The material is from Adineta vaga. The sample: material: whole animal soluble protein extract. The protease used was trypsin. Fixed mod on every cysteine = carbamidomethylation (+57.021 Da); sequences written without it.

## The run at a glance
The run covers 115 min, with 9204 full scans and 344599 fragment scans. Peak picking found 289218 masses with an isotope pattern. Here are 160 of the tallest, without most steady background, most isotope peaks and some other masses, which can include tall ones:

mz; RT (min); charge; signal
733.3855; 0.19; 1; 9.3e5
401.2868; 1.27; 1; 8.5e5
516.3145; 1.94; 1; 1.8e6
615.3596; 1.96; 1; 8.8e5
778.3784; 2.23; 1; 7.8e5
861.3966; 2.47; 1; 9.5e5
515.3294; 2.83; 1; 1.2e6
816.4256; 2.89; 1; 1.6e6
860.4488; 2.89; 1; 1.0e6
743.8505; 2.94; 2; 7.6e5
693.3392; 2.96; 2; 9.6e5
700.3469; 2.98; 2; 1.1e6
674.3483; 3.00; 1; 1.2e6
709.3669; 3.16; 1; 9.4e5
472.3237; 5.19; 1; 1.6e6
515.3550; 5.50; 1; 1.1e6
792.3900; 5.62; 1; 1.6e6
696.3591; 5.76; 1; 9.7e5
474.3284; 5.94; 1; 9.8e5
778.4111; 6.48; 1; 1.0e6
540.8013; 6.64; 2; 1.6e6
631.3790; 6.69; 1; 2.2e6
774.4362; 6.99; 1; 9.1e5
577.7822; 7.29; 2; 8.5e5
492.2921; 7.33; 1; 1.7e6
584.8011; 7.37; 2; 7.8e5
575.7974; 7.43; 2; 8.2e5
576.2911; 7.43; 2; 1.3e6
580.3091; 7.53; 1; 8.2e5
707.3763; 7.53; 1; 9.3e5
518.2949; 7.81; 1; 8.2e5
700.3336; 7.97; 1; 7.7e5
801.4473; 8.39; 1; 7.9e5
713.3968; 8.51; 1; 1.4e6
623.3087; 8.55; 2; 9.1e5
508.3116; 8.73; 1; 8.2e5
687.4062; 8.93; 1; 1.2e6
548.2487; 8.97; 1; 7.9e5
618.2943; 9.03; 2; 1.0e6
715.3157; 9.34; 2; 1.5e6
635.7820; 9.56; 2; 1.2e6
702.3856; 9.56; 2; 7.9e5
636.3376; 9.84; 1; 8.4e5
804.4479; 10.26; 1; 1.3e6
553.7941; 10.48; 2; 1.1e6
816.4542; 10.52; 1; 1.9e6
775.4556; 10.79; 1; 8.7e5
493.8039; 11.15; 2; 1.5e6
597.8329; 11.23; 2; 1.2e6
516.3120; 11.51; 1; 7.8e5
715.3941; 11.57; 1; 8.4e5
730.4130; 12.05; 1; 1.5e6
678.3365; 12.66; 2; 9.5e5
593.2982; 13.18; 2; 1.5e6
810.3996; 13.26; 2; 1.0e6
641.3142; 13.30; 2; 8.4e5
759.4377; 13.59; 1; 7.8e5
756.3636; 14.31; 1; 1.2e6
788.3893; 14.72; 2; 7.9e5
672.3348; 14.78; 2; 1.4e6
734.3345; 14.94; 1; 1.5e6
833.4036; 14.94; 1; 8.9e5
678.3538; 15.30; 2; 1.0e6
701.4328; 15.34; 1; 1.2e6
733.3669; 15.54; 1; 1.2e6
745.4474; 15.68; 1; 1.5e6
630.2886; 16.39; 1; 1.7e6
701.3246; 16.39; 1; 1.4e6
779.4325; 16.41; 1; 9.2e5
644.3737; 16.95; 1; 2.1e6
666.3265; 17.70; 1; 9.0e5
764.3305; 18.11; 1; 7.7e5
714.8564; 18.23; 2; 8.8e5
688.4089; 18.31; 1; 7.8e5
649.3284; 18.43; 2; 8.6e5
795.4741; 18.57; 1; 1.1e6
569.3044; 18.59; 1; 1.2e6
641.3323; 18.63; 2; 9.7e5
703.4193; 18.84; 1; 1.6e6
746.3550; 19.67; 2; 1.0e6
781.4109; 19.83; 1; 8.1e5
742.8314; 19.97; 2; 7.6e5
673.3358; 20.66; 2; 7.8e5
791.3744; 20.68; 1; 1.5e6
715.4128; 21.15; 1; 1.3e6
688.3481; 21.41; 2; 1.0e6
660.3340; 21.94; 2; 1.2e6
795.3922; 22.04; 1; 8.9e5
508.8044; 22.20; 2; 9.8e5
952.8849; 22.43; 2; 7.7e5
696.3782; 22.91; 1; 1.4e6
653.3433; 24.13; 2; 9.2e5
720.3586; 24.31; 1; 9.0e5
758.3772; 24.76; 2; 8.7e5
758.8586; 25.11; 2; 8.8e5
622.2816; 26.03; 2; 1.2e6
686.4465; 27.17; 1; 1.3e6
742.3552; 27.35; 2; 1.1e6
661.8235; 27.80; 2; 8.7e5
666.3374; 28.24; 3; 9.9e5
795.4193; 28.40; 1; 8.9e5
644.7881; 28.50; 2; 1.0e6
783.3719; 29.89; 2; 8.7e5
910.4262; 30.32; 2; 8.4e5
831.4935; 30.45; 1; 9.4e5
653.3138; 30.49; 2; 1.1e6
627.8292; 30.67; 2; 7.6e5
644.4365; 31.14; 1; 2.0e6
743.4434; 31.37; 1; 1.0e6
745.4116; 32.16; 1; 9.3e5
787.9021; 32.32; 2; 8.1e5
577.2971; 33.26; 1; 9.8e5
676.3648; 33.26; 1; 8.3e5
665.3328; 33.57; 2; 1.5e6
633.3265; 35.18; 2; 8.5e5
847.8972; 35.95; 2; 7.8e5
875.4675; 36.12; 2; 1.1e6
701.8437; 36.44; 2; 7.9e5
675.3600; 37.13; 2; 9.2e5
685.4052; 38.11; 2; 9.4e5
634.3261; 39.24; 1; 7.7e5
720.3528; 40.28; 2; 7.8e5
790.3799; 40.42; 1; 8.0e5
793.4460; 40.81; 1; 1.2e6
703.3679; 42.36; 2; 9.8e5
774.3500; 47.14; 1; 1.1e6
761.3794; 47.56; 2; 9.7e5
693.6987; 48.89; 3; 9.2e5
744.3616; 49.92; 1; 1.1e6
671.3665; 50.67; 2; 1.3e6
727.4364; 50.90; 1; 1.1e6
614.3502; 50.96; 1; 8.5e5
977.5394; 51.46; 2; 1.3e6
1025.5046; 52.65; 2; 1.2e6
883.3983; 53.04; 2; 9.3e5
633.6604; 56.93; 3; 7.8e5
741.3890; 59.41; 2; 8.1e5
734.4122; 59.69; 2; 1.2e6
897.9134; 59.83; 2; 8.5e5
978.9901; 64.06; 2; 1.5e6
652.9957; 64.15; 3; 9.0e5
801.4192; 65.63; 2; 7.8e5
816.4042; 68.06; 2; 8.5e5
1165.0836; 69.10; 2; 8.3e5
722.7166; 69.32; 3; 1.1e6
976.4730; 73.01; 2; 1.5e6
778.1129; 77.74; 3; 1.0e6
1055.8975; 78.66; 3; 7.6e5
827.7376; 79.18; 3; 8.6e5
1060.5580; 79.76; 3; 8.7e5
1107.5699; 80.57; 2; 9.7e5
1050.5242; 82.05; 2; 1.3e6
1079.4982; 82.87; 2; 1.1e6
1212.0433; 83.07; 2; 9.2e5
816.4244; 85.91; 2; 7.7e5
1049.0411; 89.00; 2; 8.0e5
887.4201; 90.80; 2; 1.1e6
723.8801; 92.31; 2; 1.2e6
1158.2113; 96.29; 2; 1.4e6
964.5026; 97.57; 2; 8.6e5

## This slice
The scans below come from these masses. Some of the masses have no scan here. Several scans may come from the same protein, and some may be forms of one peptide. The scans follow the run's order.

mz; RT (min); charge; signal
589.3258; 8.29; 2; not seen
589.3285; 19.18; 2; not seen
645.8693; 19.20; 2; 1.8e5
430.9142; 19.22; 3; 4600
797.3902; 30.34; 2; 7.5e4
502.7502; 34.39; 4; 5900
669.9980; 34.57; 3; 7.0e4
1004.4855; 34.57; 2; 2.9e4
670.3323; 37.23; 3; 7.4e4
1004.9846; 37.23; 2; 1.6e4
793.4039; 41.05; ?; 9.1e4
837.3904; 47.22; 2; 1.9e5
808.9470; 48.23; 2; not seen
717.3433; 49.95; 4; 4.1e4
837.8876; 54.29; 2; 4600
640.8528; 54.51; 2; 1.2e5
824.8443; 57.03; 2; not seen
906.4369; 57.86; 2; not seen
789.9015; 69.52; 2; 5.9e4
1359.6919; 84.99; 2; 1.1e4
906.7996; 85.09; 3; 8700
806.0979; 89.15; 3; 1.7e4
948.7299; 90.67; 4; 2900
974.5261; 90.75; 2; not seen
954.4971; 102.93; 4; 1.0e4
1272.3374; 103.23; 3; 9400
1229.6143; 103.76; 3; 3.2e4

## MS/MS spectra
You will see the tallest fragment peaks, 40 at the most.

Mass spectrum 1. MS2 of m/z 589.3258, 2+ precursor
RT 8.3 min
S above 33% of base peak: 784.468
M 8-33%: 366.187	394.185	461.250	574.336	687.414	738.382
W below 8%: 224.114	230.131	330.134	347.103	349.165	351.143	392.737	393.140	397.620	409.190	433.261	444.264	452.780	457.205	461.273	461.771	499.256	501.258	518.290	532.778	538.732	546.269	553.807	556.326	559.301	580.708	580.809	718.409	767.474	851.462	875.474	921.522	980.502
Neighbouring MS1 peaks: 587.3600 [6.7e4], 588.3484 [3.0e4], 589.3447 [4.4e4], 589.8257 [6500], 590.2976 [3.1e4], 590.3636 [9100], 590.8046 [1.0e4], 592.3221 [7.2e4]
First choice: AANHPLLTGQR (99%)
Source protein: H(+)-transporting two-sector ATPase (EDS130_LOCUS19139, A0A814Z1M9, Adineta ricciae)
Identified fragments: 349.165 = NHP internal, 366.187 = a4, 392.737 = y7²⁺, 394.185 = b4, 461.250 = y4, 461.273 = y8²⁺, 518.290 = y9²⁺, 553.807 = y10²⁺, 556.326 = y5-H2O, 574.336 = y5, 580.809 = parent-NH3²⁺, 687.414 = y6, 784.468 = y7, 875.474 = b9, 921.522 = y8

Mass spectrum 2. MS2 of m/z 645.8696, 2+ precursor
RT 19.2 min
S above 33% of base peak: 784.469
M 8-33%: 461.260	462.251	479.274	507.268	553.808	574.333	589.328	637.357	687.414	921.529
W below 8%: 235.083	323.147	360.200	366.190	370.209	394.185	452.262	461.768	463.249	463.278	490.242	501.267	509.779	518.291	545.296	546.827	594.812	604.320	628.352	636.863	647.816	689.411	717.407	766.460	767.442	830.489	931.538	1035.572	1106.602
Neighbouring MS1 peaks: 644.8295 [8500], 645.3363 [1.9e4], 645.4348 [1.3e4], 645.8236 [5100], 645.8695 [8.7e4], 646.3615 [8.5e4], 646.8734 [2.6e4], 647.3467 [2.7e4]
Against scan 1, this peptide measures about 113.09 Da heavier. Recurring here: scan 1's y5, y6, y7, y8, y9²⁺ and y10²⁺. Moved by the same mass: that scan's b4 to 507.268 (b5 here).
First choice: LAANHPLLTGQR (99%)
Source protein: H(+)-transporting two-sector ATPase (EDS130_LOCUS19139, A0A814Z1M9, Adineta ricciae)
Identified fragments: 323.147 = ANH internal, 360.200 = y3, 370.209 = b4, 394.185 = AANH internal, 452.262 = y8-H2O²⁺, 479.274 = a5, 490.242 = b5-NH3, 507.268 = b5, 509.779 = y9-NH3²⁺, 518.291 = y9²⁺, 545.296 = y10-NH3²⁺, 553.808 = y10²⁺, 574.333 = y5, 589.328 = y11²⁺, 604.320 = b6, 636.863 = parent-H2O²⁺, 637.357 = parent-NH3²⁺, 687.414 = y6, 689.411 = a7, 717.407 = b7, 766.460 = y7-H2O, 767.442 = y7-NH3, 784.469 = y7, 830.489 = b8, 921.529 = y8, 931.538 = b9, 1035.572 = y9, 1106.602 = y10

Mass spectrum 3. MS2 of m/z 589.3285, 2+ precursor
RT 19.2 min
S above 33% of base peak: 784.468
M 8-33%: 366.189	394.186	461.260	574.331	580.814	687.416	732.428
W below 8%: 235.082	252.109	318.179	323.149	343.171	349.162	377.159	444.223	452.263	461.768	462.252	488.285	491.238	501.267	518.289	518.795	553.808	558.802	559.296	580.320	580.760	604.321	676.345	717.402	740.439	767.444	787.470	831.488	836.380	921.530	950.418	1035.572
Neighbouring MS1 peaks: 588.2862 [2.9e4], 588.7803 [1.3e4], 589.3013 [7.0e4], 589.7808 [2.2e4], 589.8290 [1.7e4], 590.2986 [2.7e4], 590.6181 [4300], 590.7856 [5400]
Same precursor as scan 1, but 11 min later. Shared peaks include scan 1's b4, y5, y6, y7, y8, y9²⁺ and y10²⁺.
First choice: AANHPLLTGQR (99%)
Source protein: H(+)-transporting two-sector ATPase (EDS130_LOCUS19139, A0A814Z1M9, Adineta ricciae)
Identified fragments: 252.109 = NH internal, 323.149 = ANH internal, 343.171 = y3-NH3, 349.162 = NHP internal, 366.189 = a4, 377.159 = b4-NH3, 394.186 = b4, 444.223 = y4-NH3, 452.263 = y8-H2O²⁺, 491.238 = b5, 518.289 = y9²⁺, 553.808 = y10²⁺, 574.331 = y5, 580.320 = parent-H2O²⁺, 580.814 = parent-NH3²⁺, 604.321 = b6, 687.416 = y6, 717.402 = b7, 767.444 = y7-NH3, 784.468 = y7, 921.530 = y8, 1035.572 = y9

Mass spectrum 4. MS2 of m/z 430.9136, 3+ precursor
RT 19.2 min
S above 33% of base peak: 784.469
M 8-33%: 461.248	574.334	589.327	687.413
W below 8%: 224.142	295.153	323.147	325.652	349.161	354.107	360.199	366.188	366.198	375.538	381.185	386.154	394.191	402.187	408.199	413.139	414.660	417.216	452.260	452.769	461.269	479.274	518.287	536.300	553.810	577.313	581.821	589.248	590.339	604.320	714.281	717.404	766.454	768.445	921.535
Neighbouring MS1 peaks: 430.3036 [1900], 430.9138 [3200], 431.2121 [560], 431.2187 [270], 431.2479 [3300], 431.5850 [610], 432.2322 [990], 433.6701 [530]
Same neutral mass as scan 2, at another charge and at about the same time. The peaks in common include scan 2's y3, y5, y6, y7, y8, y9²⁺, y10²⁺ and y11²⁺.
First choice: LAANHPLLTGQR (99%)
Source protein: H(+)-transporting two-sector ATPase (EDS130_LOCUS19139, A0A814Z1M9, Adineta ricciae)
Identified fragments: 323.147 = ANH internal, 349.161 = NHP internal, 360.199 = y3, 452.260 = y8-H2O²⁺, 461.248 = y4, 461.269 = y8²⁺, 518.287 = y9²⁺, 553.810 = y10²⁺, 574.334 = y5, 589.327 = y11²⁺, 604.320 = b6, 687.413 = y6, 717.404 = b7, 766.454 = y7-H2O, 784.469 = y7, 921.535 = y8

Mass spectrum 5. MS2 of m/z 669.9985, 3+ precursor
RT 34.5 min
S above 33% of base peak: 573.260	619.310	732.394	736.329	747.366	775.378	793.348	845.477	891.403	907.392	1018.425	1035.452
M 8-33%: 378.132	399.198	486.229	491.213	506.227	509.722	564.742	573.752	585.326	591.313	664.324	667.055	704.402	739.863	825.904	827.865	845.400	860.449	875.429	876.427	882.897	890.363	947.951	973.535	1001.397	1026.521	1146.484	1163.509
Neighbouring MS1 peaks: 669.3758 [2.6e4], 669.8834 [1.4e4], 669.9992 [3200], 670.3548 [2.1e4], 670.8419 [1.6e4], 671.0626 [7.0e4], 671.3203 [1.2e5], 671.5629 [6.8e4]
First choice: IIKDDFLQQNGYSSHDK (99%)
Source protein: H(+)-transporting two-sector ATPase (EDS130_LOCUS19139, A0A814Z1M9, Adineta ricciae)
Identified fragments: 378.132 = DDF internal, 399.198 = y3, 486.229 = y4, 491.213 = DDFL internal, 506.227 = KDDF internal, 573.260 = y5, 585.326 = b5, 664.324 = parent-NH3³⁺, 704.402 = a6, 732.394 = b6, 736.329 = y6, 793.348 = y7, 845.477 = b7, 882.897 = y15-NH3²⁺, 890.363 = y8-NH3, 891.403 = y15²⁺, 907.392 = y8, 947.951 = y16²⁺, 973.535 = b8, 1018.425 = y9-NH3, 1035.452 = y9, 1146.484 = y10-NH3, 1163.509 = y10

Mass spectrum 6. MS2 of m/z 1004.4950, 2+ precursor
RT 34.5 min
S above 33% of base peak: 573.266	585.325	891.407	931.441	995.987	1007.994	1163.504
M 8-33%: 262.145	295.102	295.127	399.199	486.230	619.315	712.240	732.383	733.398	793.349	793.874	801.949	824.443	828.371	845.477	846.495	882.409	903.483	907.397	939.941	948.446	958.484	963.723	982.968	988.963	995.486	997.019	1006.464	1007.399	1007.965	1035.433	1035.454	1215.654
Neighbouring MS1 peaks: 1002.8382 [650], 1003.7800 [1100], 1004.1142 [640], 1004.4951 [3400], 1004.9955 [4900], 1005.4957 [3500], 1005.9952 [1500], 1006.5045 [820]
Same neutral mass as scan 5, at another charge and at about the same time. Shared peaks include that scan's y3, y4, y5, y7, y8, y9, y10 and y15²⁺.
First choice: IIKDDFLQQNGYSSHDK (99%)
Source protein: H(+)-transporting two-sector ATPase (EDS130_LOCUS19139, A0A814Z1M9, Adineta ricciae)
Identified fragments: 262.145 = y2, 399.199 = y3, 486.230 = y4, 573.266 = y5, 585.325 = b5, 732.383 = b6, 793.349 = y7, 845.477 = b7, 882.409 = y15-H2O²⁺, 891.407 = y15²⁺, 907.397 = y8, 931.441 = b16²⁺, 995.486 = parent-H2O²⁺, 995.987 = parent-NH3²⁺, 1035.454 = y9, 1163.504 = y10, 1215.654 = b10

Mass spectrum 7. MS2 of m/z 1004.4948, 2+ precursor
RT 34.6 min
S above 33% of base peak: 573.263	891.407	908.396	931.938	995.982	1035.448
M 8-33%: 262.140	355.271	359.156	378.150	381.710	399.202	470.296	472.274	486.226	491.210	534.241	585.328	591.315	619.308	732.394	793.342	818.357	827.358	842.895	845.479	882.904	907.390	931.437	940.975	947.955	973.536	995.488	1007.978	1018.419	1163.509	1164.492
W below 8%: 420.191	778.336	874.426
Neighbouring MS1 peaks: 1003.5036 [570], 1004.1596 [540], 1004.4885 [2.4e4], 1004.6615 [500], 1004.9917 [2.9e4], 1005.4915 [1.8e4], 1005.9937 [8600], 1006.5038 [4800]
The same precursor as scan 6 and at about the same time. The peaks in common include that scan's y3, y4, y5, y7, y8, y9, y10 and y15²⁺.
First choice: IIKDDFLQQNGYSSHDK (99%)
Source protein: H(+)-transporting two-sector ATPase (EDS130_LOCUS19139, A0A814Z1M9, Adineta ricciae)
Identified fragments: 262.140 = y2, 355.271 = b3, 359.156 = KDD internal, 399.202 = y3, 470.296 = b4, 486.226 = y4, 491.210 = DDFL internal, 573.263 = y5, 585.328 = b5, 732.394 = b6, 793.342 = y7, 818.357 = y14-H2O²⁺, 827.358 = y14²⁺, 845.479 = b7, 882.904 = y15-NH3²⁺, 891.407 = y15²⁺, 907.390 = y8, 931.437 = b16²⁺, 931.938 = b16²⁺+i, 947.955 = y16²⁺, 973.536 = b8, 995.488 = parent-H2O²⁺, 995.982 = parent-NH3²⁺, 1018.419 = y9-NH3, 1035.448 = y9, 1163.509 = y10

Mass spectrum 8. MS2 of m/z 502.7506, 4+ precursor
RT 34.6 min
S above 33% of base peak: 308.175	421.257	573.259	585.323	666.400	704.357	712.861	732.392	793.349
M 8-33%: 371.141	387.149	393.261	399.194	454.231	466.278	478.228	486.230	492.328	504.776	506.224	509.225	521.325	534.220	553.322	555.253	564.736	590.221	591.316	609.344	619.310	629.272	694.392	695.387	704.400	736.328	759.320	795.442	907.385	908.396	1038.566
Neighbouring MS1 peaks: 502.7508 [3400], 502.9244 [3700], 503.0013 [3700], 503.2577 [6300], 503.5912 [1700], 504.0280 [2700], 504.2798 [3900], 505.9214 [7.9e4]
Same neutral mass as scan 5, at another charge and at about the same time. Shared peaks include scan 5's b5, b6, y3, y4, y5, y6, y7 and y8.
First choice: IIKDDFLQQNGYSSHDK (99%)
Source protein: H(+)-transporting two-sector ATPase (EDS130_LOCUS19139, A0A814Z1M9, Adineta ricciae)
Identified fragments: 399.194 = y3, 486.230 = y4, 506.224 = KDDF internal, 509.225 = y9-H2O²⁺, 555.253 = y5-H2O, 573.259 = y5, 585.323 = b5, 704.400 = a6, 732.392 = b6, 736.328 = y6, 793.349 = y7, 907.385 = y8

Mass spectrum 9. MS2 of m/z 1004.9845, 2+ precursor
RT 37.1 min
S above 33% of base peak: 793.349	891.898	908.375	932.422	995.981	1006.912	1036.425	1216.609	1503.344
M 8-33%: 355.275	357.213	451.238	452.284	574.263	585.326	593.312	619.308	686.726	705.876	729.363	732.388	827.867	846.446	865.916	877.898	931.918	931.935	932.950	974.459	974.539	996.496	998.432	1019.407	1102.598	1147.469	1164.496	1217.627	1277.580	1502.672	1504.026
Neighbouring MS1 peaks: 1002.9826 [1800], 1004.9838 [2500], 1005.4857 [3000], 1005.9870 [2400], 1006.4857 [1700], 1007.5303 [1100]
Against scan 6, the neutral mass is about 0.98 Da heavier. The peaks in common include scan 6's b5, b6 and y7. Shifted by that mass, divided by the ion's charge: that scan's b10 to 1216.609, b16²⁺ to 931.935, y8 to 908.375, y9 to 1036.425, y10 to 1164.496.
First choice: IIKDDFLQQN[+0.9840]GYSSHDK (99%)
Source protein: H(+)-transporting two-sector ATPase (EDS130_LOCUS19139, A0A814Z1M9, Adineta ricciae)
Identified fragments: 355.275 = b3, 357.213 = IKD internal, 452.284 = b4-H2O, 585.326 = b5, 732.388 = b6, 793.349 = y7, 827.867 = y14²⁺, 865.916 = b15-NH3²⁺, 891.898 = y15²⁺, 908.375 = y8, 931.935 = b16²⁺, 995.981 = parent-H2O²⁺, 1019.407 = y9-NH3, 1036.425 = y9, 1147.469 = y10-NH3, 1164.496 = y10, 1216.609 = b10, 1277.580 = y11

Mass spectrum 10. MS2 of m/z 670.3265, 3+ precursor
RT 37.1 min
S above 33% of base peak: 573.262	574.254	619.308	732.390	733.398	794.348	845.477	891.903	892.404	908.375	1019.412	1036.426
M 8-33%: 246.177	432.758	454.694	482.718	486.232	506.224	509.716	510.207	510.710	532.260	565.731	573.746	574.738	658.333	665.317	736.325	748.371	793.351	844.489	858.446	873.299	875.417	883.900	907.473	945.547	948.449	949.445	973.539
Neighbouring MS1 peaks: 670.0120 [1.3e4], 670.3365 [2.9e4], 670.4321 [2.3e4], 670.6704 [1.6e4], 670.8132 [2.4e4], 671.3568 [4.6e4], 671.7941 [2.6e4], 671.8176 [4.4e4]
The same neutral mass as scan 9, at another charge and at about the same time. Recurring here: scan 9's b6, y7, y8, y9 and y15²⁺.
First choice: IIKDDFLQQN[+0.9840]GYSSHDK (99%)
Source protein: H(+)-transporting two-sector ATPase (EDS130_LOCUS19139, A0A814Z1M9, Adineta ricciae)
Identified fragments: 454.694 = y8²⁺, 486.232 = y4, 506.224 = KDDF internal, 509.716 = y9-H2O²⁺, 510.207 = y9-NH3²⁺, 510.710 = y9-NH3²⁺+i, 573.262 = y5, 573.746 = y10-H2O²⁺, 732.390 = b6, 736.325 = y6, 793.351 = y7, 845.477 = b7, 891.903 = y15²⁺, 892.404 = y15²⁺+i, 908.375 = y8, 945.547 = a8, 948.449 = y16²⁺, 973.539 = b8, 1019.412 = y9-NH3, 1036.426 = y9

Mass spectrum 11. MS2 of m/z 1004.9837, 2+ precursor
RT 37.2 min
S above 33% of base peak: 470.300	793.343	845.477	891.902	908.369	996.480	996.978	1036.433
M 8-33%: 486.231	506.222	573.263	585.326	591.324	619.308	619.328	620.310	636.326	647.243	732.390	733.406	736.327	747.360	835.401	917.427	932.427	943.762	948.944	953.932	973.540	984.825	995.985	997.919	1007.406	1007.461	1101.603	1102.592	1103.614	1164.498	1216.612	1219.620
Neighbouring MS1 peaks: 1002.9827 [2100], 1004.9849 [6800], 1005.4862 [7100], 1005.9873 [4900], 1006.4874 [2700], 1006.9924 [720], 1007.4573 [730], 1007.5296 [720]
Same precursor as scan 9 and at about the same time. The peaks in common include that scan's b5, b6, b10, y7, y8, y9, y10 and y15²⁺.
First choice: IIKDDFLQQN[+0.9840]GYSSHDK (99%)
Source protein: H(+)-transporting two-sector ATPase (EDS130_LOCUS19139, A0A814Z1M9, Adineta ricciae)
Identified fragments: 470.300 = b4, 486.231 = y4, 506.222 = KDDF internal, 573.263 = y5, 585.326 = b5, 732.390 = b6, 736.327 = y6, 793.343 = y7, 845.477 = b7, 891.902 = y15²⁺, 908.369 = y8, 973.540 = b8, 995.985 = parent-H2O²⁺, 996.480 = parent-NH3²⁺, 996.978 = parent-NH3²⁺+i, 1036.433 = y9, 1101.603 = b9, 1164.498 = y10, 1216.612 = b10

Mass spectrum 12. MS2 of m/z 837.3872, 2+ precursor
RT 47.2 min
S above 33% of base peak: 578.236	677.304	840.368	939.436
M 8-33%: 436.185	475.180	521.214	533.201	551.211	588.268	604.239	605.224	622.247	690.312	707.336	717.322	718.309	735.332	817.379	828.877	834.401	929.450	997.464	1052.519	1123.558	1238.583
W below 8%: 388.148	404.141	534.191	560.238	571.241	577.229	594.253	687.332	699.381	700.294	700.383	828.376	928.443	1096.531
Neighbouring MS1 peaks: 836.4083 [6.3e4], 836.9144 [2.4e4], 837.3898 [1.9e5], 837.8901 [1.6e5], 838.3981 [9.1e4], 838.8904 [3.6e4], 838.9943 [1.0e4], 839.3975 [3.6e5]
First choice: FSNSDAIVYVGCGER (99%)
Source protein: H(+)-transporting two-sector ATPase (EDS130_LOCUS19139, A0A814Z1M9, Adineta ricciae)
Identified fragments: 388.148 = NSDA internal, 404.141 = SNSD internal, 436.185 = b4, 521.214 = y4, 533.201 = b5-H2O, 551.211 = b5, 578.236 = y5, 594.253 = a6, 604.239 = b6-H2O, 605.224 = b6-NH3, 622.247 = b6, 677.304 = y6, 707.336 = a7, 717.322 = b7-H2O, 718.309 = b7-NH3, 735.332 = b7, 817.379 = b8-NH3, 828.376 = parent-H2O²⁺, 828.877 = parent-NH3²⁺, 834.401 = b8, 840.368 = y7, 939.436 = y8, 997.464 = b9, 1052.519 = y9, 1096.531 = b10, 1123.558 = y10, 1238.583 = y11

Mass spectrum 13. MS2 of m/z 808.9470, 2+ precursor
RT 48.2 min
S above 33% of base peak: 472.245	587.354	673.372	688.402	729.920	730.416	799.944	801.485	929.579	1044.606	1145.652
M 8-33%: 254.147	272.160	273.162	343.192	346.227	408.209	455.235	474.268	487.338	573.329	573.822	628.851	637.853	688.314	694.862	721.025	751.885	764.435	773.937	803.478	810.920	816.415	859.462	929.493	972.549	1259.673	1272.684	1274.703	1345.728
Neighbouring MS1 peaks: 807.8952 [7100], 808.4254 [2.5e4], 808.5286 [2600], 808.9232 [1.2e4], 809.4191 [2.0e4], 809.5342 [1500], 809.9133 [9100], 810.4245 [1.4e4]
First choice: ASLAETDKITLEVAR (99%)
Source protein: H(+)-transporting two-sector ATPase (EDS130_LOCUS19139, A0A814Z1M9, Adineta ricciae)
Identified fragments: 254.147 = b3-H2O, 272.160 = b3, 343.192 = b4, 472.245 = b5, 474.268 = y4, 573.329 = y10²⁺, 587.354 = y5, 628.851 = y11-H2O²⁺, 637.853 = y11²⁺, 673.372 = y12²⁺, 688.314 = b7, 688.402 = y6, 729.920 = y13²⁺, 730.416 = y13²⁺+i, 764.435 = y14-H2O²⁺, 799.944 = parent-H2O²⁺, 801.485 = y7, 816.415 = b8, 929.493 = b9, 929.579 = y8, 1044.606 = y9, 1145.652 = y10, 1272.684 = b12, 1274.703 = y11, 1345.728 = y12

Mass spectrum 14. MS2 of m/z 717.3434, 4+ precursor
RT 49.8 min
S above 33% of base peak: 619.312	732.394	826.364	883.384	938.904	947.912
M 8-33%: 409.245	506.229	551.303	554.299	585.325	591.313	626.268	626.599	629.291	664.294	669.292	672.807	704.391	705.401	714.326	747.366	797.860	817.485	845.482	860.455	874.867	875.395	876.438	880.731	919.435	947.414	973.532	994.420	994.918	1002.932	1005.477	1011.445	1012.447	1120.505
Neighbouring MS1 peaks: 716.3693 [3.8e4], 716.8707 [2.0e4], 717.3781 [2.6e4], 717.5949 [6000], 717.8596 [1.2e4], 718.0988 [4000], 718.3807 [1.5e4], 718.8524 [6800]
Relative to scan 6, this peptide measures about 858.37 Da heavier. Recurring here: scan 6's b5, b6 and b7. Moved by the same mass: that scan's y2 to 1120.505 (y8 here).
First choice: IIKDDFLQQNGYSSHDKYCPFYK (99%)
Source protein: H(+)-transporting two-sector ATPase (EDS130_LOCUS19139, A0A814Z1M9, Adineta ricciae)
Identified fragments: 551.303 = b9²⁺, 554.299 = y4, 585.325 = b5, 629.291 = y9²⁺, 664.294 = y10-NH3²⁺, 672.807 = y10²⁺, 714.326 = y5, 732.394 = b6, 797.860 = y12²⁺, 817.485 = a7, 826.364 = y13²⁺, 845.482 = b7, 874.867 = y14-NH3²⁺, 880.731 = y21³⁺, 883.384 = y14²⁺, 938.904 = y15-NH3²⁺, 947.414 = y15²⁺, 947.912 = y15²⁺+i, 973.532 = b8, 1002.932 = y16-NH3²⁺, 1005.477 = y7, 1011.445 = y16²⁺, 1120.505 = y8

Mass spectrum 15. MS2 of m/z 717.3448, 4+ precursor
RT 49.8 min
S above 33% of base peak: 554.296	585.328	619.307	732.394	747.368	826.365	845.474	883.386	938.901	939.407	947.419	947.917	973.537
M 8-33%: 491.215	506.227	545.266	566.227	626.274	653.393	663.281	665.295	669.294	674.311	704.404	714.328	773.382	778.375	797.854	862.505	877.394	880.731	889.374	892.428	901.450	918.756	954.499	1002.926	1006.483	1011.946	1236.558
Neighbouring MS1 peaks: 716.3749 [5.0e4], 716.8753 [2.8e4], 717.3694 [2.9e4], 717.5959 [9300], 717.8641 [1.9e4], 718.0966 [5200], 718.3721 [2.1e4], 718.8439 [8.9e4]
Same precursor as scan 14 and at about the same time. The peaks in common include that scan's b8, y4, y5, y12²⁺, y13²⁺, y14²⁺, y15²⁺ and y21³⁺.
First choice: IIKDDFLQQNGYSSHDKYCPFYK (99%)
Source protein: H(+)-transporting two-sector ATPase (EDS130_LOCUS19139, A0A814Z1M9, Adineta ricciae)
Identified fragments: 491.215 = DDFL internal, 506.227 = KDDF internal, 554.296 = y4, 585.328 = b5, 704.404 = a6, 714.328 = y5, 732.394 = b6, 797.854 = y12²⁺, 826.365 = y13²⁺, 845.474 = b7, 877.394 = y6, 880.731 = y21³⁺, 883.386 = y14²⁺, 938.901 = y15-NH3²⁺, 939.407 = y15-NH3²⁺+i, 947.419 = y15²⁺, 947.917 = y15²⁺+i, 973.537 = b8, 1002.926 = y16-NH3²⁺

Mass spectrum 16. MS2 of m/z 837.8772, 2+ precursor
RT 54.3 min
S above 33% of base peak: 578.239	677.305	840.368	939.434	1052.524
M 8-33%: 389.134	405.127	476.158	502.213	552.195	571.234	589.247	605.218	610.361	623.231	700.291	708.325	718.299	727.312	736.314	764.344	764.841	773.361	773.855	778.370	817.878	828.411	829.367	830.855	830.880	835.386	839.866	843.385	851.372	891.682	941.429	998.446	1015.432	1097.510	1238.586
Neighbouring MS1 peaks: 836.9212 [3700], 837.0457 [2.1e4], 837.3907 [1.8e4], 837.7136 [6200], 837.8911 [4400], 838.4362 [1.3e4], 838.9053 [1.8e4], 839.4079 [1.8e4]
Relative to scan 12, the neutral mass is about 0.98 Da heavier. Recurring here: that scan's y5, y6, y7, y8, y9 and y11. Shifted by that mass: scan 12's b5 to 552.195, b6 to 623.231, b7 to 736.314, b8 to 835.386, b9 to 998.446.
First choice: FSN[+0.9840]SDAIVYVGCGER (95%)
Source protein: H(+)-transporting two-sector ATPase (EDS130_LOCUS19139, A0A814Z1M9, Adineta ricciae)
Identified fragments: 389.134 = N[+0.9840]SDA internal, 405.127 = SN[+0.9840]SD internal, 552.195 = b5, 578.239 = y5, 605.218 = b6-H2O, 623.231 = b6, 677.305 = y6, 708.325 = a7, 718.299 = b7-H2O, 736.314 = b7, 764.344 = y14²⁺, 764.841 = y14²⁺+i, 829.367 = parent-NH3²⁺, 835.386 = b8, 840.368 = y7, 939.434 = y8, 998.446 = b9, 1052.524 = y9, 1097.510 = b10, 1238.586 = y11

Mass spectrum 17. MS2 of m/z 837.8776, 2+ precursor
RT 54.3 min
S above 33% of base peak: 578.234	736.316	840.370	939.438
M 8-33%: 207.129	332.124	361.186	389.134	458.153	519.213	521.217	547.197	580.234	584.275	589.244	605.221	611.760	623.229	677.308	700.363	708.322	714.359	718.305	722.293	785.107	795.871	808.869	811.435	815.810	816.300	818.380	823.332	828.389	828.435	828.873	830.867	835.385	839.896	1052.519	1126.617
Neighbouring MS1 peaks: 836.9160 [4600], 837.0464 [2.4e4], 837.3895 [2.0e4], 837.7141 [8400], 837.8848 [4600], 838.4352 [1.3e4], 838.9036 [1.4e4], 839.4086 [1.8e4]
The same precursor as scan 16 and at about the same time. Shared peaks include that scan's b6, b7, b8, y5, y6, y7, y8 and y9.
First choice: FSN[+0.9840]SDAIVYVGCGER (95%)
Source protein: H(+)-transporting two-sector ATPase (EDS130_LOCUS19139, A0A814Z1M9, Adineta ricciae)
Identified fragments: 332.124 = b3-H2O, 361.186 = y3, 389.134 = N[+0.9840]SDA internal, 521.217 = y4, 578.234 = y5, 605.221 = b6-H2O, 623.229 = b6, 677.308 = y6, 708.322 = a7, 718.305 = b7-H2O, 736.316 = b7, 823.332 = y7-NH3, 828.873 = parent-H2O²⁺, 835.385 = b8, 840.370 = y7, 939.438 = y8, 1052.519 = y9

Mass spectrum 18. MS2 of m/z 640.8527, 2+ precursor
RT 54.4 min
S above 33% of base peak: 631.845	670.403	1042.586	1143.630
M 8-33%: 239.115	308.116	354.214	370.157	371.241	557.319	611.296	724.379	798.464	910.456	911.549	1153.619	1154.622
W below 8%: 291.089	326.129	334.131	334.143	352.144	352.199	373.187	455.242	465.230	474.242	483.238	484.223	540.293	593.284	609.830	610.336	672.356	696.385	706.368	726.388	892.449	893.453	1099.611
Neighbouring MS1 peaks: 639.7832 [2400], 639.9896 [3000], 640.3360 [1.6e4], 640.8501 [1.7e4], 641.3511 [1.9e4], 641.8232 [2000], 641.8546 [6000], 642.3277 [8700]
First choice: HTMLQIWPVR (99%)
Source protein: H(+)-transporting two-sector ATPase (EDS130_LOCUS19139, A0A814Z1M9, Adineta ricciae)
Identified fragments: 239.115 = b2, 352.144 = b3-H2O, 354.214 = y3-NH3, 370.157 = b3, 371.241 = y3, 455.242 = a4, 465.230 = b4-H2O, 483.238 = b4, 540.293 = y4-NH3, 557.319 = y4, 593.284 = b5-H2O, 611.296 = b5, 631.845 = parent-H2O²⁺, 670.403 = y5, 696.385 = a6, 706.368 = b6-H2O, 724.379 = b6, 798.464 = y6, 892.449 = b7-H2O, 910.456 = b7, 911.549 = y7, 1042.586 = y8, 1143.630 = y9

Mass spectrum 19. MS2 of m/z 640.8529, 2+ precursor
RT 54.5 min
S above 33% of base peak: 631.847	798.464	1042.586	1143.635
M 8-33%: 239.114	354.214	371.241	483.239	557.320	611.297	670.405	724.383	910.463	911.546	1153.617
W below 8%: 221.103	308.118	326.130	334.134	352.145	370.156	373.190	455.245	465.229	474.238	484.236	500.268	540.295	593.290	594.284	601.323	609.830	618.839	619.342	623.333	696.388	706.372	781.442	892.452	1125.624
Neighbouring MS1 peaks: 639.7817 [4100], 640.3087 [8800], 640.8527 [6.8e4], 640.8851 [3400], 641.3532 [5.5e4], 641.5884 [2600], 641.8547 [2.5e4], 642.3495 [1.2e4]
The same precursor as scan 18 and at about the same time. Shared peaks include that scan's b7, y3, y4, y5, y6, y7, y8 and y9.
First choice: HTMLQIWPVR (99%)
Source protein: H(+)-transporting two-sector ATPase (EDS130_LOCUS19139, A0A814Z1M9, Adineta ricciae)
Identified fragments: 221.103 = b2-H2O, 239.114 = b2, 352.145 = b3-H2O, 354.214 = y3-NH3, 370.156 = b3, 371.241 = y3, 373.190 = MLQ internal, 455.245 = a4, 465.229 = b4-H2O, 474.238 = TMLQ internal, 483.239 = b4, 540.295 = y4-NH3, 557.320 = y4, 593.290 = b5-H2O, 611.297 = b5, 631.847 = parent-H2O²⁺, 670.405 = y5, 696.388 = a6, 706.372 = b6-H2O, 724.383 = b6, 781.442 = y6-NH3, 798.464 = y6, 892.452 = b7-H2O, 910.463 = b7, 911.546 = y7, 1042.586 = y8, 1125.624 = y9-H2O, 1143.635 = y9

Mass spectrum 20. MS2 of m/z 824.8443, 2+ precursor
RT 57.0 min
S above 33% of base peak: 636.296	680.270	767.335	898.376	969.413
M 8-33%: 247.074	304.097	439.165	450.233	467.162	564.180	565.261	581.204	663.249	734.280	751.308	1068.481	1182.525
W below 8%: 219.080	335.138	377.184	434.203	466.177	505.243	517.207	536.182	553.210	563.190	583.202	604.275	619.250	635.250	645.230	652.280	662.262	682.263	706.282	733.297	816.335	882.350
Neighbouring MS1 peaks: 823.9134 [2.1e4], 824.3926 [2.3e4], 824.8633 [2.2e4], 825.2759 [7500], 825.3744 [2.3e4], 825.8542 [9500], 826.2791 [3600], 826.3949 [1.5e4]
First choice: DMGYNVAMMADSTSR (99%)
Source protein: H(+)-transporting two-sector ATPase (EDS130_LOCUS19139, A0A814Z1M9, Adineta ricciae)
Identified fragments: 219.080 = a2, 247.074 = b2, 304.097 = b3, 335.138 = GYN internal, 377.184 = YNV internal, 434.203 = GYNV internal, 439.165 = a4, 450.233 = y4, 466.177 = MGYN internal, 467.162 = b4, 553.210 = a5, 563.190 = b5-H2O, 564.180 = b5-NH3, 565.261 = y5, 581.204 = b5, 636.296 = y6, 652.280 = a6, 662.262 = b6-H2O, 663.249 = b6-NH3, 680.270 = b6, 733.297 = b7-H2O, 734.280 = b7-NH3, 751.308 = b7, 767.335 = y7, 816.335 = parent-NH3²⁺, 882.350 = b8, 898.376 = y8, 969.413 = y9, 1068.481 = y10, 1182.525 = y11

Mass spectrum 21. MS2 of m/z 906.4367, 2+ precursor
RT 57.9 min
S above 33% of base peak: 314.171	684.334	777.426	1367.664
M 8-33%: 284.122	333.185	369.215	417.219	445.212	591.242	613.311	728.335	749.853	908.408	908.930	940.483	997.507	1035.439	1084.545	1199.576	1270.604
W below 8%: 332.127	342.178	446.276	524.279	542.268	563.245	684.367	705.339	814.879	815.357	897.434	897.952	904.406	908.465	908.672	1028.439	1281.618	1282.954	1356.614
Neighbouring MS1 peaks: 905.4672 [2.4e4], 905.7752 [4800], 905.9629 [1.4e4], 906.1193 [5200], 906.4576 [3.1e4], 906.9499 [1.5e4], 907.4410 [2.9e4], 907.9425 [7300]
First choice: LAEMPADSGYPAYLGTR (99%)
Source protein: H(+)-transporting two-sector ATPase (EDS130_LOCUS19139, A0A814Z1M9, Adineta ricciae)
Identified fragments: 284.122 = PAD internal, 314.171 = b3, 332.127 = AEM internal, 333.185 = y3, 417.219 = a4, 445.212 = b4, 446.276 = y4, 542.268 = b5, 591.242 = PADSGY internal, 613.311 = b6, 684.334 = y13²⁺, 728.335 = b7, 749.853 = y14²⁺, 777.426 = y7, 815.357 = b8, 897.434 = parent-H2O²⁺, 940.483 = y8, 997.507 = y9, 1035.439 = b10, 1084.545 = y10, 1199.576 = y11, 1270.604 = y12, 1367.664 = y13
Further peaks fit a co-eluting peptide: ANGVISAAVCYTGDVADK, charge 2, m/z 905.94; its peaks: 342.178 = b4, 684.367 = b8, 705.339 = y7, 1028.439 = y9, 1356.614 = y13

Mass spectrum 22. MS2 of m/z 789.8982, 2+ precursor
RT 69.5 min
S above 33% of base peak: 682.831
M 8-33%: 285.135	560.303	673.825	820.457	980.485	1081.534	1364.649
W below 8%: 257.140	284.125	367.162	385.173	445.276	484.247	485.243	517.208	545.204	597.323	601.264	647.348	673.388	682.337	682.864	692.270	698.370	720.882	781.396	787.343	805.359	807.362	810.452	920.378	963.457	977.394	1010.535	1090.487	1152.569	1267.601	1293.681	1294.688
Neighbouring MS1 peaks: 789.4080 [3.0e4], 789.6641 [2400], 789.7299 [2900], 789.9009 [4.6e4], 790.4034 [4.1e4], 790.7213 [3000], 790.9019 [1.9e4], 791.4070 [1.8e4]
First choice: HFPSVNWLISYSK as its M+1 isotope (30%); something unlisted (70%)
Source protein: H(+)-transporting two-sector ATPase (EDS130_LOCUS19139, A0A814Z1M9, Adineta ricciae), if the peptide is right
Identified fragments: 257.140 = a2, 285.135 = b2, 484.247 = y4, 597.323 = y5, 647.348 = y11²⁺, 682.337 = b6, 720.882 = y12²⁺, 1010.535 = y8, 1293.681 = y11, 1294.688 = y11+i

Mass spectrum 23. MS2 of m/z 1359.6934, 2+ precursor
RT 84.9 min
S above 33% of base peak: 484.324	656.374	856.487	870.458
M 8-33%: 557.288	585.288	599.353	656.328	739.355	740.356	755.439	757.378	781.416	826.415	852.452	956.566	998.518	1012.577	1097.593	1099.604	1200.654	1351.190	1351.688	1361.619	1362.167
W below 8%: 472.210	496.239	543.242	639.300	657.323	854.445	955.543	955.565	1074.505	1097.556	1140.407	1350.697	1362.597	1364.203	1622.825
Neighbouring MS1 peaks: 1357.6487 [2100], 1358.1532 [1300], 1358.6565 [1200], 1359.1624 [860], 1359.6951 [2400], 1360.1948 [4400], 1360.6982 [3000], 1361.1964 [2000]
First choice: LENDLATIQVYEETSGVTVGDPVLR (99%)
Source protein: H(+)-transporting two-sector ATPase (EDS130_LOCUS19139, A0A814Z1M9, Adineta ricciae)
Identified fragments: 472.210 = b4, 484.324 = y4, 585.288 = b5, 599.353 = y5, 639.300 = b6-NH3, 656.328 = b6, 656.374 = y6, 739.355 = b7-H2O, 740.356 = b7-NH3, 755.439 = y7, 757.378 = b7, 852.452 = b8-H2O, 856.487 = y8, 870.458 = b8, 955.565 = y9, 998.518 = b9, 1012.577 = y10, 1097.593 = b10, 1099.604 = y11, 1200.654 = y12, 1350.697 = parent-H2O²⁺, 1351.190 = parent-NH3²⁺, 1351.688 = parent-NH3²⁺+i

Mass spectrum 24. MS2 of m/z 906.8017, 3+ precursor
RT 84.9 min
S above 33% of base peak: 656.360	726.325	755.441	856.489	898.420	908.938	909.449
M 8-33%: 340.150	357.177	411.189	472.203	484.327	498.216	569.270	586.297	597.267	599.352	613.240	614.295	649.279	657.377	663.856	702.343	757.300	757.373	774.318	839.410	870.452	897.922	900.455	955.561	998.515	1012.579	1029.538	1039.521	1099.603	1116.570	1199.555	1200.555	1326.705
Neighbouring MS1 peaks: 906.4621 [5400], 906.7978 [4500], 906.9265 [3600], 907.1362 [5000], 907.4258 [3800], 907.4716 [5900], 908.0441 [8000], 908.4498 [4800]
Same neutral mass as scan 23, at another charge and at about the same time. The peaks in common include that scan's b9, y4, y5, y7, y8, y9, y10 and y11.
First choice: LENDLATIQVYEETSGVTVGDPVLR (99%)
Source protein: H(+)-transporting two-sector ATPase (EDS130_LOCUS19139, A0A814Z1M9, Adineta ricciae)
Identified fragments: 340.150 = b3-NH3, 357.177 = b3, 472.203 = b4, 484.327 = y4, 599.352 = y5, 755.441 = y7, 757.373 = b7, 856.489 = y8, 870.452 = b8, 955.561 = y9, 998.515 = b9, 1012.579 = y10, 1099.603 = y11
Further peaks fit a co-eluting peptide: QLDAWCSLILDYCR, charge 2, m/z 906.93; its peaks: 498.216 = y3, 613.240 = y4, 614.295 = b5, 726.325 = y5, 839.410 = y6, 1039.521 = y8, 1199.555 = y9

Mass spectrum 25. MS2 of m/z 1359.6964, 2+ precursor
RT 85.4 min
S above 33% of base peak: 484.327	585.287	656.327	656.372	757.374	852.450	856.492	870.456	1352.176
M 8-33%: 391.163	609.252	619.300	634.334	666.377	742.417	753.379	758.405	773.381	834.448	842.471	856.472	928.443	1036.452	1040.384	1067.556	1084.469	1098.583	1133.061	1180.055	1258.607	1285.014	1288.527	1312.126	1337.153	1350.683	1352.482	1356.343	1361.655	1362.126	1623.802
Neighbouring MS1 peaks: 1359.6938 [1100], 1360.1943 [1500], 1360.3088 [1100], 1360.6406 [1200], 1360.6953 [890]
Same neutral mass as scan 24, in a different charge state and at about the same time. Shared peaks include that scan's b7, b8, y4 and y8.
First choice: LENDLATIQVYEETSGVTVGDPVLR (90%)
Source protein: H(+)-transporting two-sector ATPase (EDS130_LOCUS19139, A0A814Z1M9, Adineta ricciae)
Identified fragments: 484.327 = y4, 585.287 = b5, 656.327 = b6, 656.372 = y6, 757.374 = b7, 852.450 = b8-H2O, 856.492 = y8, 870.456 = b8, 1067.556 = y20²⁺, 1350.683 = parent-H2O²⁺

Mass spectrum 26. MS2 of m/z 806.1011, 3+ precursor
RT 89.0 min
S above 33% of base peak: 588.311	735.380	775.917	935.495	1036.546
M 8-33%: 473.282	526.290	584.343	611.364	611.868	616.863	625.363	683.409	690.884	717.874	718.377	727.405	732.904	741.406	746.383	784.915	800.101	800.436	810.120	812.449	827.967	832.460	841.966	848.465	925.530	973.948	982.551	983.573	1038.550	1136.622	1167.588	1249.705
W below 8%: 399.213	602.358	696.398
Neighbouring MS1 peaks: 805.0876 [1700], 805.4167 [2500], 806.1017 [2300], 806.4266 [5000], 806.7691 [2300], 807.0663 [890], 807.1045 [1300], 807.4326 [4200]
First choice: TGKPLSVELGPGIMTSIFDGIQR (99%)
Source protein: H(+)-transporting two-sector ATPase (EDS130_LOCUS19139, A0A814Z1M9, Adineta ricciae)
Identified fragments: 473.282 = y4, 526.290 = PLSVE internal, 584.343 = b6, 588.311 = y5, 625.363 = b13²⁺, 683.409 = b7, 690.884 = b14²⁺, 717.874 = y13²⁺, 732.904 = b15-NH3²⁺, 735.380 = y6, 741.406 = b15²⁺, 746.383 = y14²⁺, 775.917 = b16-H2O²⁺, 784.915 = b16²⁺, 800.101 = parent-H2O³⁺, 800.436 = parent-NH3³⁺, 812.449 = b8, 832.460 = b17-H2O²⁺, 848.465 = y7, 925.530 = b9, 935.495 = y8, 982.551 = b10, 1036.546 = y9, 1136.622 = b12, 1167.588 = y10, 1249.705 = b13

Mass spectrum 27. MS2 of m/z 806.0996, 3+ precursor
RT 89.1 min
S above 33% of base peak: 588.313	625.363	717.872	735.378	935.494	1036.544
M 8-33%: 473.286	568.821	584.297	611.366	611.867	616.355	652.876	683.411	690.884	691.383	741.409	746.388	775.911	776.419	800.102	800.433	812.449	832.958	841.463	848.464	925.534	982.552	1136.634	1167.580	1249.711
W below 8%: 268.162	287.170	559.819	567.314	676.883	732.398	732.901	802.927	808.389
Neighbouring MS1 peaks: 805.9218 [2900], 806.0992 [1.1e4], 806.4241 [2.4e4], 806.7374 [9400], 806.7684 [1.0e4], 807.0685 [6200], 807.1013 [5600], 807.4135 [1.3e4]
The same precursor as scan 26 and at about the same time. Recurring here: scan 26's y5, y6, y7, y8, y9, y10, y13²⁺ and y14²⁺.
First choice: TGKPLSVELGPGIMTSIFDGIQR (99%)
Source protein: H(+)-transporting two-sector ATPase (EDS130_LOCUS19139, A0A814Z1M9, Adineta ricciae)
Identified fragments: 287.170 = b3, 473.286 = y4, 559.819 = b12-H2O²⁺, 567.314 = b6-NH3, 568.821 = b12²⁺, 584.297 = y10²⁺, 588.313 = y5, 616.355 = b13-H2O²⁺, 625.363 = b13²⁺, 683.411 = b7, 690.884 = b14²⁺, 691.383 = b14²⁺+i, 717.872 = y13²⁺, 732.398 = b15-H2O²⁺, 732.901 = b15-NH3²⁺, 735.378 = y6, 741.409 = b15²⁺, 746.388 = y14²⁺, 775.911 = b16-H2O²⁺, 776.419 = b16-NH3²⁺, 800.102 = parent-H2O³⁺, 800.433 = parent-NH3³⁺, 802.927 = y15²⁺, 812.449 = b8, 832.958 = b17-NH3²⁺, 841.463 = b17²⁺, 848.464 = y7, 925.534 = b9, 935.494 = y8, 982.552 = b10, 1036.544 = y9, 1136.634 = b12, 1167.580 = y10, 1249.711 = b13

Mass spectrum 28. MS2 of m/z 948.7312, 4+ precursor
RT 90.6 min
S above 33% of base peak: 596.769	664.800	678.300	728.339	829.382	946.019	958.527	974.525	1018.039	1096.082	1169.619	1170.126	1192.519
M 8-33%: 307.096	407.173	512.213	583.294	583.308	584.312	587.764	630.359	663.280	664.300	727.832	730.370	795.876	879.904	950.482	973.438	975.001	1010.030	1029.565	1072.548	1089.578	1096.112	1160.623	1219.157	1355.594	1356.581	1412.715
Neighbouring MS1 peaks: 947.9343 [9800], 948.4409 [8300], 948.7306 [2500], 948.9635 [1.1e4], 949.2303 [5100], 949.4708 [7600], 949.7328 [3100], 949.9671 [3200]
First choice: VADAEREAQYGYVFGVSGPVVIANHMAGSAINELVR as its M+2 isotope (60%); VADAEREAQ[+0.9840]YGYVFGVSGPVVIANHMAGSAINELVR as its M+1 isotope (30%)
Source protein: H(+)-transporting two-sector ATPase (EDS130_LOCUS19139, A0A814Z1M9, Adineta ricciae)
Identified fragments, taking the likeliest candidate: 512.213 = QYGY internal, 630.359 = y5, 946.019 = y18²⁺, 958.527 = y9, 974.525 = y19²⁺, 1018.039 = y20²⁺, 1029.565 = y10, 1096.082 = y22²⁺, 1160.623 = y11, 1169.619 = y23²⁺, 1170.126 = y23²⁺+i, 1219.157 = y24²⁺

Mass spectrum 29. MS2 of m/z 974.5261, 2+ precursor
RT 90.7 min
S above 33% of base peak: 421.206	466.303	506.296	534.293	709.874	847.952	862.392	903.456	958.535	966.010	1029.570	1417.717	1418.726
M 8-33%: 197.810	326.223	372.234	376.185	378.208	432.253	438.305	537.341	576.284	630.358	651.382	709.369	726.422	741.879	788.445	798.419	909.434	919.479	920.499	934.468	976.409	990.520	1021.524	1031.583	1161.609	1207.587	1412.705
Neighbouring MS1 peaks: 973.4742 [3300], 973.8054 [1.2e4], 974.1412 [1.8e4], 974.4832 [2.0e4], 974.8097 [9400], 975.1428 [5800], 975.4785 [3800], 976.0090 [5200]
First choice: GPVVIANHMAGSAINELVR (99%)
Source protein: H(+)-transporting two-sector ATPase (EDS130_LOCUS19139, A0A814Z1M9, Adineta ricciae)
Identified fragments: 438.305 = a5, 466.303 = b5, 537.341 = b6, 630.358 = y5, 651.382 = b7, 726.422 = y6-NH3, 741.879 = y14²⁺, 788.445 = b8, 798.419 = y15²⁺, 847.952 = y16²⁺, 919.479 = b9, 958.535 = y9, 966.010 = parent-NH3²⁺, 990.520 = b10, 1029.570 = y10

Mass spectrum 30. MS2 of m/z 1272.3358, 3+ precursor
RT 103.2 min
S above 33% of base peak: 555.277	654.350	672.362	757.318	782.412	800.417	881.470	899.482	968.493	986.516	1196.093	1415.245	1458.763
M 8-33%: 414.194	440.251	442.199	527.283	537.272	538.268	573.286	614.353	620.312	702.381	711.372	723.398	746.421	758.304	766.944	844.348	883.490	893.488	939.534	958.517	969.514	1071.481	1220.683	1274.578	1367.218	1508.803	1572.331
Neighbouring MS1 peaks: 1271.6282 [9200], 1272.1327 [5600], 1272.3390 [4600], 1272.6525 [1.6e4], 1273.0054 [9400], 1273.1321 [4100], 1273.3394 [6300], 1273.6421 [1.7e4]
First choice: EGSVSIVGAVSPPGGDFADPVTAATLSIVQVFWGLDKK (60%); something unlisted (40%)
Source protein: H(+)-transporting two-sector ATPase (EDS130_LOCUS19139, A0A814Z1M9, Adineta ricciae), if the peptide is right
Identified fragments: 440.251 = PVTAA internal, 442.199 = b5-H2O, 555.277 = b6-H2O, 573.286 = b6, 654.350 = b7-H2O, 672.362 = b7, 711.372 = b8-H2O, 746.421 = y6, 766.944 = y13²⁺, 782.412 = b9-H2O, 800.417 = b9, 881.470 = b10-H2O, 893.488 = y7, 899.482 = b10, 958.517 = a11, 986.516 = b11, 1415.245 = y27²⁺, 1458.763 = y28²⁺, 1572.331 = y31²⁺

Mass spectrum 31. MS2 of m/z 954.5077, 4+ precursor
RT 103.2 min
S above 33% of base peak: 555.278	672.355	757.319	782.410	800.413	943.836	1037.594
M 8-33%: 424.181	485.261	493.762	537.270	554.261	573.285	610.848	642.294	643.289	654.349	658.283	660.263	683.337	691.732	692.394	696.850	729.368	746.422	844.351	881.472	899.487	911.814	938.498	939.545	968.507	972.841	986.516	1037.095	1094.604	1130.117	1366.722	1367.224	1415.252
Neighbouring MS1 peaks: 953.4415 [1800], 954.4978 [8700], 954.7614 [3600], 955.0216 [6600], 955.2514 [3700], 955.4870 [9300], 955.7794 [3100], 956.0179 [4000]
First choice: EGSVSIVGAVSPPGGDFADPVTAATLSIVQVFWGLDKK (90%)
Source protein: H(+)-transporting two-sector ATPase (EDS130_LOCUS19139, A0A814Z1M9, Adineta ricciae)
Identified fragments: 424.181 = PPGGD internal, 555.278 = b6-H2O, 573.285 = b6, 654.349 = b7-H2O, 672.355 = b7, 691.732 = y19³⁺, 729.368 = b8, 746.422 = y6, 782.410 = b9-H2O, 800.413 = b9, 881.472 = b10-H2O, 899.487 = b10, 943.836 = y27³⁺, 968.507 = b11-H2O, 972.841 = y28³⁺, 986.516 = b11, 1037.095 = y19²⁺, 1037.594 = y19²⁺+i, 1094.604 = y20²⁺, 1130.117 = y21²⁺, 1366.722 = y26²⁺, 1367.224 = y26²⁺+i, 1415.252 = y27²⁺

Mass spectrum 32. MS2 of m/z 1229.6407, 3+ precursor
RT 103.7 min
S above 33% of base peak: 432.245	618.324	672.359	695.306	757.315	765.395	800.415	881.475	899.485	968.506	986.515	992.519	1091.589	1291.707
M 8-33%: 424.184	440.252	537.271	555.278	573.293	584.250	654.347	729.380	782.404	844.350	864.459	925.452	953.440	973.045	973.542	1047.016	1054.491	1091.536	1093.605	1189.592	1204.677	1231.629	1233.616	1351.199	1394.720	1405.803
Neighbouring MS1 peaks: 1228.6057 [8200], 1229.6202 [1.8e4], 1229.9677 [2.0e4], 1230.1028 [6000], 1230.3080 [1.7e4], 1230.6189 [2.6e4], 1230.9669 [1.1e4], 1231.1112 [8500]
Compared with scan 31, this peptide measures about 128.10 Da lighter. The peaks in common include that scan's b6, b7, b8, b9, b10 and b11. Shifted by that mass, divided by the ion's charge: that scan's y6 to 618.324 (y5 here), y19²⁺ to 973.045 (y18²⁺ here), y27²⁺ to 1351.199 (y26²⁺ here).
First choice: EGSVSIVGAVSPPGGDFADPVTAATLSIVQVFWGLDK (90%)
Source protein: H(+)-transporting two-sector ATPase (EDS130_LOCUS19139, A0A814Z1M9, Adineta ricciae)
Identified fragments: 424.184 = PPGGD internal, 432.245 = y4, 440.252 = PVTAA internal, 555.278 = b6-H2O, 573.293 = b6, 618.324 = y5, 654.347 = b7-H2O, 672.359 = b7, 729.380 = b8, 765.395 = y6, 782.404 = b9-H2O, 800.415 = b9, 864.459 = y7, 881.475 = b10-H2O, 899.485 = b10, 968.506 = b11-H2O, 973.045 = y18²⁺, 973.542 = y18²⁺+i, 986.515 = b11, 992.519 = y8, 1091.589 = y9, 1204.677 = y10, 1291.707 = y11, 1351.199 = y26²⁺, 1394.720 = y27²⁺

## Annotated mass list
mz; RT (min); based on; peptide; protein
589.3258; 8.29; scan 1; AANHPLLTGQR; H(+)-transporting two-sector ATPase (A0A814Z1M9)
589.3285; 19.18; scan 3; AANHPLLTGQR; H(+)-transporting two-sector ATPase (A0A814Z1M9)
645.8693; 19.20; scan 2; LAANHPLLTGQR; H(+)-transporting two-sector ATPase (A0A814Z1M9)
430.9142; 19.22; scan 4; LAANHPLLTGQR; H(+)-transporting two-sector ATPase (A0A814Z1M9)
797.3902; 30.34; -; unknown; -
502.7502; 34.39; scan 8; IIKDDFLQQNGYSSHDK; H(+)-transporting two-sector ATPase (A0A814Z1M9)
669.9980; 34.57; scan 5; IIKDDFLQQNGYSSHDK; H(+)-transporting two-sector ATPase (A0A814Z1M9)
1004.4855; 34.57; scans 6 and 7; IIKDDFLQQNGYSSHDK; H(+)-transporting two-sector ATPase (A0A814Z1M9)
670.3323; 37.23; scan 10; IIKDDFLQQN[+0.9840]GYSSHDK; H(+)-transporting two-sector ATPase (A0A814Z1M9)
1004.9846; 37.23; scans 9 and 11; IIKDDFLQQN[+0.9840]GYSSHDK; H(+)-transporting two-sector ATPase (A0A814Z1M9)
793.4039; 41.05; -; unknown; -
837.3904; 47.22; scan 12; FSNSDAIVYVGCGER; H(+)-transporting two-sector ATPase (A0A814Z1M9)
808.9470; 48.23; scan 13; ASLAETDKITLEVAR; H(+)-transporting two-sector ATPase (A0A814Z1M9)
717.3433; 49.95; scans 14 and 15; IIKDDFLQQNGYSSHDKYCPFYK; H(+)-transporting two-sector ATPase (A0A814Z1M9)
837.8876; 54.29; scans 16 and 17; FSN[+0.9840]SDAIVYVGCGER; H(+)-transporting two-sector ATPase (A0A814Z1M9)
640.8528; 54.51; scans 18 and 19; HTMLQIWPVR; H(+)-transporting two-sector ATPase (A0A814Z1M9)
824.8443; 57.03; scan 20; DMGYNVAMMADSTSR; H(+)-transporting two-sector ATPase (A0A814Z1M9)
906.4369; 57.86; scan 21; LAEMPADSGYPAYLGTR; H(+)-transporting two-sector ATPase (A0A814Z1M9)
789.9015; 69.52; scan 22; HFPSVNWLISYSK as its M+1 isotope (only a guess); H(+)-transporting two-sector ATPase (A0A814Z1M9), if the peptide is right
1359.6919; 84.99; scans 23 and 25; LENDLATIQVYEETSGVTVGDPVLR; H(+)-transporting two-sector ATPase (A0A814Z1M9)
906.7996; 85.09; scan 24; LENDLATIQVYEETSGVTVGDPVLR; H(+)-transporting two-sector ATPase (A0A814Z1M9)
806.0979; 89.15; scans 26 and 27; TGKPLSVELGPGIMTSIFDGIQR; H(+)-transporting two-sector ATPase (A0A814Z1M9)
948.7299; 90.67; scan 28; VADAEREAQYGYVFGVSGPVVIANHMAGSAINELVR as its M+2 isotope (uncertain); H(+)-transporting two-sector ATPase (A0A814Z1M9)
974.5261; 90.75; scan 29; GPVVIANHMAGSAINELVR; H(+)-transporting two-sector ATPase (A0A814Z1M9)
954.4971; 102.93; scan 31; EGSVSIVGAVSPPGGDFADPVTAATLSIVQVFWGLDKK; H(+)-transporting two-sector ATPase (A0A814Z1M9)
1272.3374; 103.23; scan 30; EGSVSIVGAVSPPGGDFADPVTAATLSIVQVFWGLDKK (uncertain); H(+)-transporting two-sector ATPase (A0A814Z1M9), if the peptide is right
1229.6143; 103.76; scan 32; EGSVSIVGAVSPPGGDFADPVTAATLSIVQVFWGLDK; H(+)-transporting two-sector ATPase (A0A814Z1M9)

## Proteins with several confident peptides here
- Scans 1, 2, 3, 4, 5, 6, 7, 8, 9, 10, 11, 12, 13, 14, 15, 16, 17, 18, 19, 20, 21, 23, 24, 25, 26, 27, 28, 29, 31 and 32: 15 peptides of H(+)-transporting two-sector ATPase (EDS130_LOCUS19139, A0A814Z1M9, Adineta ricciae). These scans cover residues 10-45, 58-105, 204-213, 222-233, 267-281, 340-354, 366-382, 402-439 and 500-537 of its 619 residues. Scans 22 and 30 may belong here too.